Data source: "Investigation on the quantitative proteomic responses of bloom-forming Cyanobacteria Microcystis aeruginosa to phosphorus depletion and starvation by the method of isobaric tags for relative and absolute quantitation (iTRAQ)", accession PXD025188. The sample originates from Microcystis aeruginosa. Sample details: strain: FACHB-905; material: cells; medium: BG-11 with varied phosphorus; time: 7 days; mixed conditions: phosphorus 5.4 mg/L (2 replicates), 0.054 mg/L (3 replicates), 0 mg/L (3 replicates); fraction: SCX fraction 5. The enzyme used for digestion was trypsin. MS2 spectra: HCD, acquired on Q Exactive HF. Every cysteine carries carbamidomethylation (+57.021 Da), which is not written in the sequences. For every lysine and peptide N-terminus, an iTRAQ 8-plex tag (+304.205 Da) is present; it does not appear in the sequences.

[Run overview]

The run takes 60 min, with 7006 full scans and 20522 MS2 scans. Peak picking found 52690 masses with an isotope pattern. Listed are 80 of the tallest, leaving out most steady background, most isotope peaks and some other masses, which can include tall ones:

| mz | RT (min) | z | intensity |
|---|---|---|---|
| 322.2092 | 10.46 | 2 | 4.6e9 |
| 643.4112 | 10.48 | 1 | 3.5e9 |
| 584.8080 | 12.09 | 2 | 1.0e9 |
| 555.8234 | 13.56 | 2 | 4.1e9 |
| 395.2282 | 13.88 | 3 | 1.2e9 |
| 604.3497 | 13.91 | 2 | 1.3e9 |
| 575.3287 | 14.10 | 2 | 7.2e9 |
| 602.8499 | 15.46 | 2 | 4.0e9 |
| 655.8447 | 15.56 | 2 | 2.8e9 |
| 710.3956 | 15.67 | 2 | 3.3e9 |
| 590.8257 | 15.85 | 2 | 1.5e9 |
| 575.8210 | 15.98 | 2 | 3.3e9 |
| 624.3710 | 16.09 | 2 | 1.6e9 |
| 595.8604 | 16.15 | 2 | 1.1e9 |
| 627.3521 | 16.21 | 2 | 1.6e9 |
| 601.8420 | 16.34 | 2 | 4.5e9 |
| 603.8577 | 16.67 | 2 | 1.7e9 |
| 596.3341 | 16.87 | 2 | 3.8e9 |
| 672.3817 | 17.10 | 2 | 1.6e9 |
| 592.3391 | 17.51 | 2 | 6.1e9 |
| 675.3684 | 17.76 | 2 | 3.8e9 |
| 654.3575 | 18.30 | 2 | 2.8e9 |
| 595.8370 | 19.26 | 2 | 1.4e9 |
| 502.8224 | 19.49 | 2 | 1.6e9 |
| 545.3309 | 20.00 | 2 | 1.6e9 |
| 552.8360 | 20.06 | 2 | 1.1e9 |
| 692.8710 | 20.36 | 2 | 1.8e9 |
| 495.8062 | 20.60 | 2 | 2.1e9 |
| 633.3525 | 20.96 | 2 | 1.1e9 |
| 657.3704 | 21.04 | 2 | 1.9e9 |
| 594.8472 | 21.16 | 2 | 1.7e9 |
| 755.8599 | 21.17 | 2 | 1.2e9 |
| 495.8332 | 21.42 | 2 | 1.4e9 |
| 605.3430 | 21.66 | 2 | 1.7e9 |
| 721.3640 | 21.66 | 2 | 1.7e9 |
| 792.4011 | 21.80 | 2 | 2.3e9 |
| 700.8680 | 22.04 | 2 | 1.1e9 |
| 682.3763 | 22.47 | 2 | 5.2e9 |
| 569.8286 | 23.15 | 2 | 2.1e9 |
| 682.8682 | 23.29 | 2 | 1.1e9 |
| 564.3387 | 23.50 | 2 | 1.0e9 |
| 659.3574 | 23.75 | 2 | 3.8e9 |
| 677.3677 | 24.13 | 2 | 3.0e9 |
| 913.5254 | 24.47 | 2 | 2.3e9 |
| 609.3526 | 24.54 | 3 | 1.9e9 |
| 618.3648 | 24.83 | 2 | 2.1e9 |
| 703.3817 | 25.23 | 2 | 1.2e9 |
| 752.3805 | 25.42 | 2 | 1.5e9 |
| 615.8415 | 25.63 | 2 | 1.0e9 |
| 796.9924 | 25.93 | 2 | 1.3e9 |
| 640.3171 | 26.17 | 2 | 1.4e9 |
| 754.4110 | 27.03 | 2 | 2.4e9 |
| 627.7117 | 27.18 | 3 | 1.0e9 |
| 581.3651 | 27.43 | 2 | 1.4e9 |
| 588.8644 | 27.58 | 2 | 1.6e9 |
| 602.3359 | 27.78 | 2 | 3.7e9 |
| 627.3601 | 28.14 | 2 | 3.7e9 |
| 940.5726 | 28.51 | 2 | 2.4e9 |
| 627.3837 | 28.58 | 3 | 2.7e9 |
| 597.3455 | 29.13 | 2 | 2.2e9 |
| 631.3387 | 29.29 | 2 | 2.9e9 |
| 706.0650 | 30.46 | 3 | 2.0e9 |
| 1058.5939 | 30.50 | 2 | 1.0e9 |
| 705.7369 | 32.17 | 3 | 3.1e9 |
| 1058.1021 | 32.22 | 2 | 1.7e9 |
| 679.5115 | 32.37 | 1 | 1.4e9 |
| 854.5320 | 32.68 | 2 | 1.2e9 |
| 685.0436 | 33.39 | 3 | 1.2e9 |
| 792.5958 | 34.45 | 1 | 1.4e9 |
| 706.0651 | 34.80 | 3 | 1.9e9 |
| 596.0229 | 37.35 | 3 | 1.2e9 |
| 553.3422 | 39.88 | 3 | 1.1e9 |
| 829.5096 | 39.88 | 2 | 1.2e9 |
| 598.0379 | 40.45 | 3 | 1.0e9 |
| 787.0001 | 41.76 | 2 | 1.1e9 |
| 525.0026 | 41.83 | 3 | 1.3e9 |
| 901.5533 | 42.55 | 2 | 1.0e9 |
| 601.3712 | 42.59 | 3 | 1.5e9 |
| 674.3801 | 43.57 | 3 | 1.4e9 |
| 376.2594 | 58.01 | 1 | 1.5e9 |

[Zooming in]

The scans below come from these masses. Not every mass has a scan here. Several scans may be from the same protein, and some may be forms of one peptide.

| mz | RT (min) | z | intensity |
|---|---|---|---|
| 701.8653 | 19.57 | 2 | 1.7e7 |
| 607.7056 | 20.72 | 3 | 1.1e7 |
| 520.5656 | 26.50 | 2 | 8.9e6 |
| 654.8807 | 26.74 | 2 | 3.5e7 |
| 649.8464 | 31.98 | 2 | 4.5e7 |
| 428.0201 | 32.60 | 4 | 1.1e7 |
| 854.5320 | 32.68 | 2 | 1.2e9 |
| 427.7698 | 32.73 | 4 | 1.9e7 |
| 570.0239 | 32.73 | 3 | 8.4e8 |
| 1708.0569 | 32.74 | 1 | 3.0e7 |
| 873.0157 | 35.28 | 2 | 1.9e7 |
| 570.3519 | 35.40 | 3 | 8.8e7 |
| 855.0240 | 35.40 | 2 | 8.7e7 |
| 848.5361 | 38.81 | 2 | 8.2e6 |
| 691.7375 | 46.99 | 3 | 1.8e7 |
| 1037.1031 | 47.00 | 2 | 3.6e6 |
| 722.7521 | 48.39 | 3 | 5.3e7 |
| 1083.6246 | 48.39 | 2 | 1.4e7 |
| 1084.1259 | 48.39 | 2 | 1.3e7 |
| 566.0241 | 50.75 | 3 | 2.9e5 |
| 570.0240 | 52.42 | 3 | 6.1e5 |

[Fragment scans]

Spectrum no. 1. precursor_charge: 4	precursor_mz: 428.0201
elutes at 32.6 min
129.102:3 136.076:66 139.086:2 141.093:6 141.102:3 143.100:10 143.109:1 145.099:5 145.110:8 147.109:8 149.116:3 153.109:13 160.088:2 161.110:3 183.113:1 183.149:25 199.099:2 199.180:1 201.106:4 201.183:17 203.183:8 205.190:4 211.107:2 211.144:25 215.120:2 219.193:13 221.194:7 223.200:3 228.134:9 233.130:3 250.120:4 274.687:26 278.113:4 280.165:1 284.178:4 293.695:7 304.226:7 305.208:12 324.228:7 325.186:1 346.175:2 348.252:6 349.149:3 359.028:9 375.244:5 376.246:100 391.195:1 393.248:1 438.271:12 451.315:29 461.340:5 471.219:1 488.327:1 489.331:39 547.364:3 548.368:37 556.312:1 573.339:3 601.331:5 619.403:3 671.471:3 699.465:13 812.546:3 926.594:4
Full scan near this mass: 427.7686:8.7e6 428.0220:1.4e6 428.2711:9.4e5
Ion assignments: 136.076 = immonium Y | 183.149 = internal IP-CO | 211.144 = internal IP | 228.134 = internal LN | 274.687 = y2++ | 278.113 = internal NY | 305.208 = whole tag | 324.228 = internal IPL | 348.252 = a1 | 349.149 = internal NYA | 376.246 = b1 | 391.195 = internal LNY | 438.271 = internal PLLN | 451.315 = y1 | 461.340 = a2 | 489.331 = b2 | 548.368 = y2 | 601.331 = internal PLLNY | 619.403 = y3 | 671.471 = a4 | 699.465 = b4 | 812.546 = b5 | 926.594 = b6
Interpretation: AIPLLNYAPK picked at isotope +1 0.99
From: Phycobilisome rod-core linker polypeptide (cpcG, B0JVR3)

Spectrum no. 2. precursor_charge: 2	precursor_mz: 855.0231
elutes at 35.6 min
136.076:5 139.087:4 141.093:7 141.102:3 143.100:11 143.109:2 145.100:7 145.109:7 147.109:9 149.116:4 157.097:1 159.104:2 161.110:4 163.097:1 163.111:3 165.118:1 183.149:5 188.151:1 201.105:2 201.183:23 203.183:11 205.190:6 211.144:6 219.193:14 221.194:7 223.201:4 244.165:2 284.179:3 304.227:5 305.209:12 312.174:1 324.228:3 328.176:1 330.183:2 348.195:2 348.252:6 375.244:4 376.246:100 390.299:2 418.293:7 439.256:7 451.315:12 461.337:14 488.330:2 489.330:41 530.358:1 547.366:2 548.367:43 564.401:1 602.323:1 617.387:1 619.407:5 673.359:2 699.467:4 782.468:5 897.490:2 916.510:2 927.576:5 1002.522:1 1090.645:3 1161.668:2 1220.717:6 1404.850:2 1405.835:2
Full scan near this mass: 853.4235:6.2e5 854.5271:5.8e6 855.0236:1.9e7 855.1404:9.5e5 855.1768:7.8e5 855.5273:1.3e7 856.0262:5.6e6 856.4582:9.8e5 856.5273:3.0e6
Ion assignments: 136.076 = immonium Y | 183.149 = internal IP-CO | 211.144 = internal IP | 305.209 = whole tag | 324.228 = internal IPL | 348.252 = a1 | 376.246 = b1 | 439.256 = internal PLLN[+0.9840] | 451.315 = y1 | 461.337 = a2 | 489.330 = b2 | 530.358 = y2-H2O | 548.367 = y2 | 619.407 = y3 | 699.467 = b4 | 782.468 = y4 | 897.490 = y5 | 927.576 = b6 | 1090.645 = b7 | 1161.668 = b8 | 1220.717 = y8
Interpretation: AIPLLN[+0.9840]YAPK 0.99
From: Phycobilisome rod-core linker polypeptide (cpcG, B0JVR3)

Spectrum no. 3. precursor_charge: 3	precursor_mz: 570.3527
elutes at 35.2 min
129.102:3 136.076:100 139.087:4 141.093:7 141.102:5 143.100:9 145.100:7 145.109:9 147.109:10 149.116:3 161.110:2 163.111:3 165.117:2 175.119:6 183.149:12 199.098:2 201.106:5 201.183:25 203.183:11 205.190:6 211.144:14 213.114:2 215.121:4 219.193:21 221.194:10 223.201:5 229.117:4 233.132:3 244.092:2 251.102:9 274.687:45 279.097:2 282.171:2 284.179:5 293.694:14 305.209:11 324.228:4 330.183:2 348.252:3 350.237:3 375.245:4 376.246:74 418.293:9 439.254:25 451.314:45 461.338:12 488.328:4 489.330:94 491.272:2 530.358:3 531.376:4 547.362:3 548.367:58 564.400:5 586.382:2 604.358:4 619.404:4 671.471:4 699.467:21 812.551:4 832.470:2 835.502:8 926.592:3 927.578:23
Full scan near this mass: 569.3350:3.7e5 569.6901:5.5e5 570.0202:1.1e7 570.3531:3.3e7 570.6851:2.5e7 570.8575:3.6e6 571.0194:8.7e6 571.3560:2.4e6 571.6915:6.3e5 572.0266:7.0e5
The same neutral mass as scan 2, at another charge and at about the same time. Shared peaks include that scan's b1, b2, b4, b6, y1, y2 and y3.
Ion assignments: 136.076 = immonium Y | 183.149 = internal IP-CO | 211.144 = internal IP | 229.117 = internal LN[+0.9840] | 251.102 = internal N[+0.9840]Y-CO | 274.687 = y2++ | 279.097 = internal N[+0.9840]Y | 305.209 = whole tag | 324.228 = internal IPL | 348.252 = a1 | 376.246 = b1 | 439.254 = internal PLLN[+0.9840] | 451.314 = y1 | 461.338 = a2 | 489.330 = b2 | 530.358 = y2-H2O | 548.367 = y2 | 586.382 = b3 | 619.404 = y3 | 671.471 = a4 | 699.467 = b4 | 812.551 = b5 | 927.578 = b6
Interpretation: AIPLLN[+0.9840]YAPK 0.98
From: Phycobilisome rod-core linker polypeptide (cpcG, B0JVR3)

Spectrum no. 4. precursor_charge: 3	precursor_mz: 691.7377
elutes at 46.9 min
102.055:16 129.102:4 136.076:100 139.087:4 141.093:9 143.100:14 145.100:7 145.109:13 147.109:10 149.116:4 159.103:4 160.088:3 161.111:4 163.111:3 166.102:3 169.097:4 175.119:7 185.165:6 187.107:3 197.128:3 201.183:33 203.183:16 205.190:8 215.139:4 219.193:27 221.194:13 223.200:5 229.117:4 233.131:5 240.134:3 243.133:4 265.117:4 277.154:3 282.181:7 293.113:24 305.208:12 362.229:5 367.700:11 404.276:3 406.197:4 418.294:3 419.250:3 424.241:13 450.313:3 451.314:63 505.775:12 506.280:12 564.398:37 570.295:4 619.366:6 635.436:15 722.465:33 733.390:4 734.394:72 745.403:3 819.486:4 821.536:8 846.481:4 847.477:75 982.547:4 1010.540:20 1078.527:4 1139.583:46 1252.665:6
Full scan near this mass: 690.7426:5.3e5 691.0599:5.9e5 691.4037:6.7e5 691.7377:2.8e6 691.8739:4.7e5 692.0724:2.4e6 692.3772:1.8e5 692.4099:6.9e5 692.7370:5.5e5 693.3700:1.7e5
Ion assignments: 102.055 = immonium E | 136.076 = immonium Y | 169.097 = internal VS-H2O | 187.107 = internal VS | 215.139 = internal EL-CO | 229.117 = internal LD | 243.133 = internal EL | 265.117 = internal YE-CO | 277.154 = internal LY | 293.113 = internal YE | 305.208 = whole tag | 362.229 = b1 | 406.197 = internal LYE | 419.250 = b2 | 451.314 = y1 | 506.280 = b3 | 564.398 = y2 | 619.366 = b4 | 635.436 = y3 | 722.465 = y4 | 734.394 = b5 | 819.486 = a6 | 821.536 = y5 | 847.477 = b6 | 982.547 = a7 | 1010.540 = b7 | 1139.583 = b8 | 1252.665 = b9
Interpretation: GGSLDLYELVSAIK 0.99
From: Biosynthetic arginine decarboxylase (speA, B0JUQ5)

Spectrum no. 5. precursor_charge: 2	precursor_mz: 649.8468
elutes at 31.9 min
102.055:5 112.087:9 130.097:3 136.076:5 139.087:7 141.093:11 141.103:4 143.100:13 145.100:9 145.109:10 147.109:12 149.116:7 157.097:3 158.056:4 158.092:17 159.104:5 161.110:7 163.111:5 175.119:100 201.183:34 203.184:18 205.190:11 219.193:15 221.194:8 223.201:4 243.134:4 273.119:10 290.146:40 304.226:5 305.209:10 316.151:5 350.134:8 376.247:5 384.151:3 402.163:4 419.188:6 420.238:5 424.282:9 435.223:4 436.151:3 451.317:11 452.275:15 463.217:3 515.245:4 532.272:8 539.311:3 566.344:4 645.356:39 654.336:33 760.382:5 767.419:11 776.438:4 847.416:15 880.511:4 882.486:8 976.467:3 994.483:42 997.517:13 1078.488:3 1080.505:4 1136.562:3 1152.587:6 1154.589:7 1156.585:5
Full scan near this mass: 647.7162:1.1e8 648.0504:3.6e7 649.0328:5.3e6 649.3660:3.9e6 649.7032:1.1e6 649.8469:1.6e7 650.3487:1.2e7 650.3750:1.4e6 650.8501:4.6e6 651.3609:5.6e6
Ion assignments: 102.055 = immonium E | 112.087 = immonium R-NH3 | 158.092 = y1-NH3 | 175.119 = y1 | 243.134 = internal LE | 273.119 = y2-NH3 | 290.146 = y2 | 316.151 = internal SDI | 402.163 = y3-NH3 | 419.188 = y3 | 424.282 = a1 | 515.245 = y4-NH3 | 532.272 = y4 | 539.311 = b2 | 645.356 = y5 | 654.336 = b3 | 760.382 = y6 | 767.419 = b4 | 847.416 = y7 | 880.511 = b5
Interpretation: FSDILEDR 0.99
From: Biosynthetic arginine decarboxylase (speA, B0JUQ5)

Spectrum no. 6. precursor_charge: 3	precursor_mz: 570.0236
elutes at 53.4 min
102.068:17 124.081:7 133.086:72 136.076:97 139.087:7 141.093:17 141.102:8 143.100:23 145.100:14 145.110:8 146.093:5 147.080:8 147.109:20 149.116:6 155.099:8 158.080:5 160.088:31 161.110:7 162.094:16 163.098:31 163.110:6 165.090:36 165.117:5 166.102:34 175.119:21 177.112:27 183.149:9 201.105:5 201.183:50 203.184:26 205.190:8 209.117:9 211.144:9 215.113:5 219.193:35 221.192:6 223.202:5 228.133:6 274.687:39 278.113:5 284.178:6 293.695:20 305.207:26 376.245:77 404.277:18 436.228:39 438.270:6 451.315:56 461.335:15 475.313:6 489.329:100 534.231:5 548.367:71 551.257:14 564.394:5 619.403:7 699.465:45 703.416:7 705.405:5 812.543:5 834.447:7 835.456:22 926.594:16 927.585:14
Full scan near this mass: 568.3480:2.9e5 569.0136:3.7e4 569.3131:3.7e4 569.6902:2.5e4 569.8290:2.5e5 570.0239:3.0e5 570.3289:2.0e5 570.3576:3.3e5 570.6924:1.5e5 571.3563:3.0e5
Compared with scan 2, the neutral mass is about 0.98 Da lighter. Shared peaks include scan 2's b1, b2, b4, y1, y2 and y3. Shifted by that mass: scan 2's b6 to 926.594.
Ion assignments: 136.076 = immonium Y | 274.687 = y2++ | 376.245 = b1 | 438.270 = internal PLLN | 451.315 = y1 | 461.335 = a2 | 489.329 = b2 | 548.367 = y2 | 619.403 = y3 | 699.465 = b4 | 812.543 = b5 | 926.594 = b6
Interpretation: AIPLLNYAPK 0.99
From: Phycobilisome rod-core linker polypeptide (cpcG, B0JVR3)

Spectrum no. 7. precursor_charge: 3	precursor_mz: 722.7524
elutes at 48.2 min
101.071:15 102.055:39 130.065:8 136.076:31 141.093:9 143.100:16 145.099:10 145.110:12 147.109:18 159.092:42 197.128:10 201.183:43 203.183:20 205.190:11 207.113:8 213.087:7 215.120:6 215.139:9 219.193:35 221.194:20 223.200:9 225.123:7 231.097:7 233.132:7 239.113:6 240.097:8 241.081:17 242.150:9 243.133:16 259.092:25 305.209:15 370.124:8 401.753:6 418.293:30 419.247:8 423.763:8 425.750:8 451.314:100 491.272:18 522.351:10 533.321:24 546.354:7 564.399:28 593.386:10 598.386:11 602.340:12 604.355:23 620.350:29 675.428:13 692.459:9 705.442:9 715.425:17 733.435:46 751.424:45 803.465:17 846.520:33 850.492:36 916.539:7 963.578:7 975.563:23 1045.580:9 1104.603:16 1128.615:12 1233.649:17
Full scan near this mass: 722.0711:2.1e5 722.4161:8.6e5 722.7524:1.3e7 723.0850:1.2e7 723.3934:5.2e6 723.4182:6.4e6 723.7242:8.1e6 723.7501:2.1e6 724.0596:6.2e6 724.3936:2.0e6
Ion assignments: 101.071 = immonium Q | 102.055 = immonium E | 305.209 = whole tag | 418.293 = b1 | 451.314 = y1 | 533.321 = b2 | 564.399 = y2 | 602.340 = b3-H2O | 620.350 = b3 | 675.428 = y3-NH3 | 692.459 = y3 | 705.442 = a4 | 715.425 = b4-H2O | 733.435 = b4 | 846.520 = b5 | 975.563 = b6 | 1104.603 = b7 | 1233.649 = b8
Interpretation: IDSIIEEELQQIK 0.99
From: DNA gyrase subunit A (gyrA, B0JNA3)

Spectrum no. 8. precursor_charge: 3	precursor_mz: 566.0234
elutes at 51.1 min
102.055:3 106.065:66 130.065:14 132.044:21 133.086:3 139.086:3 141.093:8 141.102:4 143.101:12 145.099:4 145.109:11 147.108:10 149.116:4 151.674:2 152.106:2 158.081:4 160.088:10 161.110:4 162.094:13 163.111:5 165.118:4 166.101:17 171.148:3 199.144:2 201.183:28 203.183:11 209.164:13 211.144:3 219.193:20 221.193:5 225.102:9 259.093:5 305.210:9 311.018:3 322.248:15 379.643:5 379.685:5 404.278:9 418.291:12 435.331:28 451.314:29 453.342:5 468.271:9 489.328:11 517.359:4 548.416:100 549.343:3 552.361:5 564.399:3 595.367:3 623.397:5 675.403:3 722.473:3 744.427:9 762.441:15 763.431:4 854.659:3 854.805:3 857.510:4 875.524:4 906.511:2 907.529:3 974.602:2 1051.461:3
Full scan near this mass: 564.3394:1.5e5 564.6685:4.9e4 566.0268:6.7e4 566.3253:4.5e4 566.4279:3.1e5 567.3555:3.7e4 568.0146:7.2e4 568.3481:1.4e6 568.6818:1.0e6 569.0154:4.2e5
Ion assignments: 305.210 = whole tag | 418.291 = b1 | 451.314 = y1 | 489.328 = b2 | 552.361 = y2 | 595.367 = y8-H2O++ | 623.397 = y3 | 675.403 = b3 | 722.473 = y4 | 744.427 = b4-H2O | 762.441 = b4 | 857.510 = b5-H2O | 875.524 = b5 | 974.602 = b6
Interpretation: IAWSIVVATK 0.99
From: Phycobilisome rod-core linker polypeptide (cpcG, B0JVR3)

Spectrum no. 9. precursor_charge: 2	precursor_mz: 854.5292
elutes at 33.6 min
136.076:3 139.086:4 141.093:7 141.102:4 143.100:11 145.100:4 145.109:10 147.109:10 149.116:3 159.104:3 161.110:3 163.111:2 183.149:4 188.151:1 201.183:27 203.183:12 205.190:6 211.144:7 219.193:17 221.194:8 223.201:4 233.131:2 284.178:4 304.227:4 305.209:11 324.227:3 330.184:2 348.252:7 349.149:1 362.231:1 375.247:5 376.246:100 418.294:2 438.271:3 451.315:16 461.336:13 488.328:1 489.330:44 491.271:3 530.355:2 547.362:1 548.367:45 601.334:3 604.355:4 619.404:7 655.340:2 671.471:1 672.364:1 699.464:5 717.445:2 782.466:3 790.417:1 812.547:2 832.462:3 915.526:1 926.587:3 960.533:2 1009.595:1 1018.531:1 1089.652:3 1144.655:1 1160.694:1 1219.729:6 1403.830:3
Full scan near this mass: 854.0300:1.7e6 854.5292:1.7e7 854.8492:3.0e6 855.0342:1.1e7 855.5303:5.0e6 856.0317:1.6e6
Same neutral mass as scan 6, at another charge, but 20 min earlier. Recurring here: scan 6's b1, b2, b4, b5, b6, y1, y2 and y3.
Ion assignments: 136.076 = immonium Y | 183.149 = internal IP-CO | 211.144 = internal IP | 305.209 = whole tag | 324.227 = internal IPL | 348.252 = a1 | 349.149 = internal NYA | 376.246 = b1 | 438.271 = internal PLLN | 451.315 = y1 | 461.336 = a2 | 489.330 = b2 | 530.355 = y2-H2O | 548.367 = y2 | 601.334 = internal PLLNY | 619.404 = y3 | 671.471 = a4 | 672.364 = internal PLLNYA | 699.464 = b4 | 782.466 = y4 | 812.547 = b5 | 926.587 = b6 | 1009.595 = y6 | 1089.652 = b7 | 1160.694 = b8 | 1219.729 = y8
Interpretation: AIPLLNYAPK 0.99
From: Phycobilisome rod-core linker polypeptide (cpcG, B0JVR3)

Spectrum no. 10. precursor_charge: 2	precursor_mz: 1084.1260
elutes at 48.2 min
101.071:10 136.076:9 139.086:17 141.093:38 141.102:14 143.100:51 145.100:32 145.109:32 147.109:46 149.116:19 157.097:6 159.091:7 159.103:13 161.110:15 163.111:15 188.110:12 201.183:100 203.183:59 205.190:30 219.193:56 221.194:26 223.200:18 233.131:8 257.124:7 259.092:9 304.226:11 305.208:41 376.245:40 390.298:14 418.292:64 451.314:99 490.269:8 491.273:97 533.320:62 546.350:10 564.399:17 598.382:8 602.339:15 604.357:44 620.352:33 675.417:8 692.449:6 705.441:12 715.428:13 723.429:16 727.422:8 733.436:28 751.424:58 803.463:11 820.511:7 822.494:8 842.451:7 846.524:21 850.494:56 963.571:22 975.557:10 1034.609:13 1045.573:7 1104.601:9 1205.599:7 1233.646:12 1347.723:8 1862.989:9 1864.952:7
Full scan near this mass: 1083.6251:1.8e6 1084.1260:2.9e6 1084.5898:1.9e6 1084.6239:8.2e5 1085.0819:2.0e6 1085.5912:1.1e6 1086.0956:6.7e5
Ion assignments: 101.071 = immonium Q | 305.208 = whole tag | 390.298 = a1 | 418.292 = b1 | 451.314 = y1 | 533.320 = b2 | 564.399 = y2 | 602.339 = b3-H2O | 620.352 = b3 | 692.449 = y3 | 705.441 = a4 | 715.428 = b4-H2O | 733.436 = b4 | 820.511 = y4 | 846.524 = b5 | 975.557 = b6 | 1104.601 = b7 | 1233.646 = b8
Interpretation: IDSIIEEELQQIK picked at isotope +1 0.99
From: DNA gyrase subunit A (gyrA, B0JNA3)

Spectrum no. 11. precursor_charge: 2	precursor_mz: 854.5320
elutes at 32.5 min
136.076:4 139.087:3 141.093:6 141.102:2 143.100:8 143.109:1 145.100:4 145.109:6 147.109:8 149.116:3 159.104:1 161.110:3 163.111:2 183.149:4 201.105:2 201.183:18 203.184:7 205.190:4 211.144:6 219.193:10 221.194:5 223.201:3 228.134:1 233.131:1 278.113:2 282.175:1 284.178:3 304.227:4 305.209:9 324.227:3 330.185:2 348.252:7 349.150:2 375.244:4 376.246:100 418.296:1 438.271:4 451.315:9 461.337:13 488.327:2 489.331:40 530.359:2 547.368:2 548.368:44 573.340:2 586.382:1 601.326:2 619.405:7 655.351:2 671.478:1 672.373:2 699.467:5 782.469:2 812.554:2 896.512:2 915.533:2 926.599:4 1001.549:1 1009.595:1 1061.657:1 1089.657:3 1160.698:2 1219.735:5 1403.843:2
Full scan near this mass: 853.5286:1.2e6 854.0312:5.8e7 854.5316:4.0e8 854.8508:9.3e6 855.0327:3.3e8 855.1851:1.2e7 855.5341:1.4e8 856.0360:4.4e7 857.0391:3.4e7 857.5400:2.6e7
The same neutral mass as scan 6, in a different charge state, but 21 min earlier. Recurring here: scan 6's b1, b2, b4, b5, b6, y1, y2 and y3.
Ion assignments: 136.076 = immonium Y | 183.149 = internal IP-CO | 211.144 = internal IP | 228.134 = internal LN | 278.113 = internal NY | 305.209 = whole tag | 324.227 = internal IPL | 348.252 = a1 | 349.150 = internal NYA | 376.246 = b1 | 438.271 = internal PLLN | 451.315 = y1 | 461.337 = a2 | 489.331 = b2 | 530.359 = y2-H2O | 548.368 = y2 | 586.382 = b3 | 619.405 = y3 | 672.373 = internal PLLNYA | 699.467 = b4 | 782.469 = y4 | 812.554 = b5 | 896.512 = y5 | 926.599 = b6 | 1009.595 = y6 | 1061.657 = a7 | 1089.657 = b7 | 1160.698 = b8 | 1219.735 = y8
Interpretation: AIPLLNYAPK 0.99
From: Phycobilisome rod-core linker polypeptide (cpcG, B0JVR3)

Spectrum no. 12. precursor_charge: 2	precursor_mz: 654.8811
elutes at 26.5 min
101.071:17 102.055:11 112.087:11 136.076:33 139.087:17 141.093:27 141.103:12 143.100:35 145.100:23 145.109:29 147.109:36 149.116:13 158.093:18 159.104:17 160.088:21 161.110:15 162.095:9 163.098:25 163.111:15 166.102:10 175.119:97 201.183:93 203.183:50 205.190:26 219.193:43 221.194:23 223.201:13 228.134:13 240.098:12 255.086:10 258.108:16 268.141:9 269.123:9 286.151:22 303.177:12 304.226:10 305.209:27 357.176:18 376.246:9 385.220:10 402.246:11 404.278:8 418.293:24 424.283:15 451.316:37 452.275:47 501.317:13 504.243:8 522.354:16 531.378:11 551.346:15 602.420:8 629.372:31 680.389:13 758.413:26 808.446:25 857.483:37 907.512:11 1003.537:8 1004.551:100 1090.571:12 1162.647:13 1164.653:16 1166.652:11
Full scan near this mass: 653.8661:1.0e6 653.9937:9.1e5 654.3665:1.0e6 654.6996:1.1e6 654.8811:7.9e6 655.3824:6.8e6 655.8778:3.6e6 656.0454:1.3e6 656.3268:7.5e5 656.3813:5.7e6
Ion assignments: 101.071 = immonium Q | 102.055 = immonium E | 112.087 = immonium R-NH3 | 158.093 = y1-NH3 | 175.119 = y1 | 286.151 = y2-NH3 | 303.177 = y2 | 305.209 = whole tag | 357.176 = internal VEQ | 385.220 = y3-NH3 | 402.246 = y3 | 424.283 = a1 | 452.275 = b1 | 501.317 = y4 | 551.346 = b2 | 629.372 = y5 | 680.389 = b3 | 758.413 = y6 | 808.446 = b4 | 857.483 = y7 | 907.512 = b5
Interpretation: FVEQVVQR 0.99
From: Phycobilisome rod-core linker polypeptide (cpcG, B0JVR3)

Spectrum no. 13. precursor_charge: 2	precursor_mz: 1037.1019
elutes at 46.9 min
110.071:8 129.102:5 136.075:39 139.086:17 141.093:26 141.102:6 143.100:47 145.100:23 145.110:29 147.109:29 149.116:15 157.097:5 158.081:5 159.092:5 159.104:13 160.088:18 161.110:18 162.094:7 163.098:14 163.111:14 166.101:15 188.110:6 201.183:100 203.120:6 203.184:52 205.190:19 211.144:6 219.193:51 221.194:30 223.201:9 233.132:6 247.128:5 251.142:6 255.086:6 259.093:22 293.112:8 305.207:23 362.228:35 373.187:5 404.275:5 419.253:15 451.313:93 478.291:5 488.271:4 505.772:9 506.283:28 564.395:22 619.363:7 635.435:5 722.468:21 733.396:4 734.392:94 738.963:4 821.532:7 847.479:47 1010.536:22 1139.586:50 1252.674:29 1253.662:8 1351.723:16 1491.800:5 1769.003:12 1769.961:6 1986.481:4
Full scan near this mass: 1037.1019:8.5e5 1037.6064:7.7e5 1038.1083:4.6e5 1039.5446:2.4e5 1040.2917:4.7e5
The same neutral mass as scan 4, at another charge and at about the same time. The peaks in common include that scan's b7, b8, b9, y1, y2, y3, y4 and y5.
Ion assignments: 136.075 = immonium Y | 293.112 = internal YE | 362.228 = b1 | 419.253 = b2 | 451.313 = y1 | 478.291 = a3 | 488.271 = b3-H2O | 506.283 = b3 | 564.395 = y2 | 619.363 = b4 | 635.435 = y3 | 722.468 = y4 | 734.392 = b5 | 821.532 = y5 | 847.479 = b6 | 1010.536 = b7 | 1139.586 = b8 | 1252.674 = b9 | 1351.723 = b10 | 1491.800 = b12-H2O
Interpretation: GGSLDLYELVSAIK 0.99
From: Biosynthetic arginine decarboxylase (speA, B0JUQ5)

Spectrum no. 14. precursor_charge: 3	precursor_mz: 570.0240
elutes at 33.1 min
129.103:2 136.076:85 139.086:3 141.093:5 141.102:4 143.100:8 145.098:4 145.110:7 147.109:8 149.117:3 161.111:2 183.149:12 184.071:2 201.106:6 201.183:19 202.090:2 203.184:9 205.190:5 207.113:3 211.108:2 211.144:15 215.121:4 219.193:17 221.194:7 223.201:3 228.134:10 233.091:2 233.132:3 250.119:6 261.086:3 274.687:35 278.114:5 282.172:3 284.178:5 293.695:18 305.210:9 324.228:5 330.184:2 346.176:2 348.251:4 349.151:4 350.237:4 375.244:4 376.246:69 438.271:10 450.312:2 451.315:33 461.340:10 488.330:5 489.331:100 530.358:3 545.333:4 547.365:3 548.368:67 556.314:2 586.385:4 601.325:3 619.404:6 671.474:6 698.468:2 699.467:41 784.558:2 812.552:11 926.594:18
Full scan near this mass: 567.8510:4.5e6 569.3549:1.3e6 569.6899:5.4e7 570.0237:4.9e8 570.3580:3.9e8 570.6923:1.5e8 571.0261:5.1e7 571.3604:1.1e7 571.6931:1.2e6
The same neutral mass as scan 11, at another charge. Shared peaks include scan 11's b2, b3, b4, b5, b6, y1, y2 and y3.
Ion assignments: 136.076 = immonium Y | 183.149 = internal IP-CO | 211.144 = internal IP | 228.134 = internal LN | 250.119 = internal NY-CO | 274.687 = y2++ | 278.114 = internal NY | 305.210 = whole tag | 324.228 = internal IPL | 348.251 = a1 | 349.151 = internal NYA | 376.246 = b1 | 438.271 = internal PLLN | 451.315 = y1 | 461.340 = a2 | 489.331 = b2 | 530.358 = y2-H2O | 548.368 = y2 | 586.385 = b3 | 619.404 = y3 | 671.474 = a4 | 699.467 = b4 | 784.558 = a5 | 812.552 = b5 | 926.594 = b6
Interpretation: AIPLLNYAPK 0.99
From: Phycobilisome rod-core linker polypeptide (cpcG, B0JVR3)

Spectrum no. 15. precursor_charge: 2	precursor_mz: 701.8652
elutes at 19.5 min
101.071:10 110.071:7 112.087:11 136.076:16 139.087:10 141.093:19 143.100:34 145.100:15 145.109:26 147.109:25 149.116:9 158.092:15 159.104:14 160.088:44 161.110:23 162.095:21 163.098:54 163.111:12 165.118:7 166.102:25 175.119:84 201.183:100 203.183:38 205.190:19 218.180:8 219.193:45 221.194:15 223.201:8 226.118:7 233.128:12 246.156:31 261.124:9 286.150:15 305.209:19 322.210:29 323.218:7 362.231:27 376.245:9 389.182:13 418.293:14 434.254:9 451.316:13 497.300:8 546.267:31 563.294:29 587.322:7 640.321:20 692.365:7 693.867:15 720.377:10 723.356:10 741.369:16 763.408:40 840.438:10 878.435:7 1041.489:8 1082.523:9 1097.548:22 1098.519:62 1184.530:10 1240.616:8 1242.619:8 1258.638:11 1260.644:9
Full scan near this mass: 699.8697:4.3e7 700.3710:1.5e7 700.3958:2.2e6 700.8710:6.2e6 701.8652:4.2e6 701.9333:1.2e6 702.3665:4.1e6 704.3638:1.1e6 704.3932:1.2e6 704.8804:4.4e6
Ion assignments: 101.071 = immonium Q | 112.087 = immonium R-NH3 | 136.076 = immonium Y | 158.092 = y1-NH3 | 175.119 = y1 | 286.150 = y2-NH3 | 362.231 = b1 | 389.182 = internal PYQ | 497.300 = a2 | 546.267 = y4-NH3 | 563.294 = y4 | 640.321 = b3 | 723.356 = b4-H2O | 741.369 = b4 | 763.408 = y6 | 840.438 = b5 | 878.435 = y7 | 1041.489 = y8
Interpretation: GYDTVPYQR 0.99
From: Phycobilisome rod-core linker polypeptide (cpcG, B0JVR3)

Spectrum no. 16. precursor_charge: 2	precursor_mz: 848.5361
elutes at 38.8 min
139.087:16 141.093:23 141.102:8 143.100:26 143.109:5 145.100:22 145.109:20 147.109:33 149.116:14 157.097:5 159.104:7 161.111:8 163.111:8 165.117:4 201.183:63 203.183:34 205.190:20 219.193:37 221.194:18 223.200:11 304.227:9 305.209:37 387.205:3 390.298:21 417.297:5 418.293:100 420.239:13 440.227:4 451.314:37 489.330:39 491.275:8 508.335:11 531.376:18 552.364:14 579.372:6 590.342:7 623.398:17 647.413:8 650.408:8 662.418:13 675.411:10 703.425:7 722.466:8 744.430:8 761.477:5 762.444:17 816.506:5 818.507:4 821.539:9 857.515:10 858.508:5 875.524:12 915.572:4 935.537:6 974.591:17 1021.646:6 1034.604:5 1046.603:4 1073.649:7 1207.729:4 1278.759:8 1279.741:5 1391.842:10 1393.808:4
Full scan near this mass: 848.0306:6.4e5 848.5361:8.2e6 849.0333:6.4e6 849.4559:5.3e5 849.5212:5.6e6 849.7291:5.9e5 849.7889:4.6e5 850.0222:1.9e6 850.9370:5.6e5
Same neutral mass as scan 8, in a different charge state, but 12 min earlier. Recurring here: scan 8's b3, b4, b5, b6, y1, y2, y3 and y4.
Ion assignments: 305.209 = whole tag | 390.298 = a1 | 418.293 = b1 | 451.314 = y1 | 489.330 = b2 | 552.364 = y2 | 623.398 = y3 | 647.413 = a3 | 675.411 = b3 | 722.466 = y4 | 744.430 = b4-H2O | 762.444 = b4 | 821.539 = y5 | 857.515 = b5-H2O | 875.524 = b5 | 974.591 = b6 | 1021.646 = y7 | 1073.649 = b7 | 1207.729 = y8 | 1278.759 = y9
Interpretation: IAWSIVVATK 0.99
From: Phycobilisome rod-core linker polypeptide (cpcG, B0JVR3)

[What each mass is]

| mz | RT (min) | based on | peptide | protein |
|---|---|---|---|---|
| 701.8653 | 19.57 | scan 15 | GYDTVPYQR | cpcG |
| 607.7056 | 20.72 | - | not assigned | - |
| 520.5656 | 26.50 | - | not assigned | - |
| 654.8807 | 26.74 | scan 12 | FVEQVVQR | cpcG |
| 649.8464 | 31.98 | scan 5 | FSDILEDR | speA |
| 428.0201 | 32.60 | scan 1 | AIPLLNYAPK picked at isotope +1 | cpcG |
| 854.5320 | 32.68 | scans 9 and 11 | AIPLLNYAPK | cpcG |
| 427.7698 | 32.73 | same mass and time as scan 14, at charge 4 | AIPLLNYAPK | cpcG |
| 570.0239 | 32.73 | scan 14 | AIPLLNYAPK | cpcG |
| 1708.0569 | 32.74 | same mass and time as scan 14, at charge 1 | AIPLLNYAPK | cpcG |
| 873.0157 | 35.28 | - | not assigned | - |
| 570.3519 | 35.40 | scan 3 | AIPLLN[+0.9840]YAPK | cpcG |
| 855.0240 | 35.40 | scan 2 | AIPLLN[+0.9840]YAPK | cpcG |
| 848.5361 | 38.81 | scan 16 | IAWSIVVATK | cpcG |
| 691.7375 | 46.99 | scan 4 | GGSLDLYELVSAIK | speA |
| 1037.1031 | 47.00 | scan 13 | GGSLDLYELVSAIK | speA |
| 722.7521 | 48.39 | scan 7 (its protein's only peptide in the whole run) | IDSIIEEELQQIK | gyrA (rests on one peptide) |
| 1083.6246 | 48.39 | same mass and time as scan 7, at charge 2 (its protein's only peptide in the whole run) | IDSIIEEELQQIK | gyrA (rests on one peptide) |
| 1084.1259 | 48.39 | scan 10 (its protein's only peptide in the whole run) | IDSIIEEELQQIK picked at isotope +1 | gyrA (rests on one peptide) |
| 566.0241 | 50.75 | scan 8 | IAWSIVVATK | cpcG |
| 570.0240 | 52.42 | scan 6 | AIPLLNYAPK | cpcG |

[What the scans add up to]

- Scans 1, 2, 3, 6, 8, 9, 11, 12, 14, 15 and 16: 4 peptides of Phycobilisome rod-core linker polypeptide (cpcG, B0JVR3). These scans cover residues 2-11, 103-110, 123-132 and 152-160 of its 250 residues.
- Scans 4, 5 and 13: 2 peptides of Biosynthetic arginine decarboxylase (speA, B0JUQ5). These scans cover residues 72-85 and 97-104 of its 679 residues.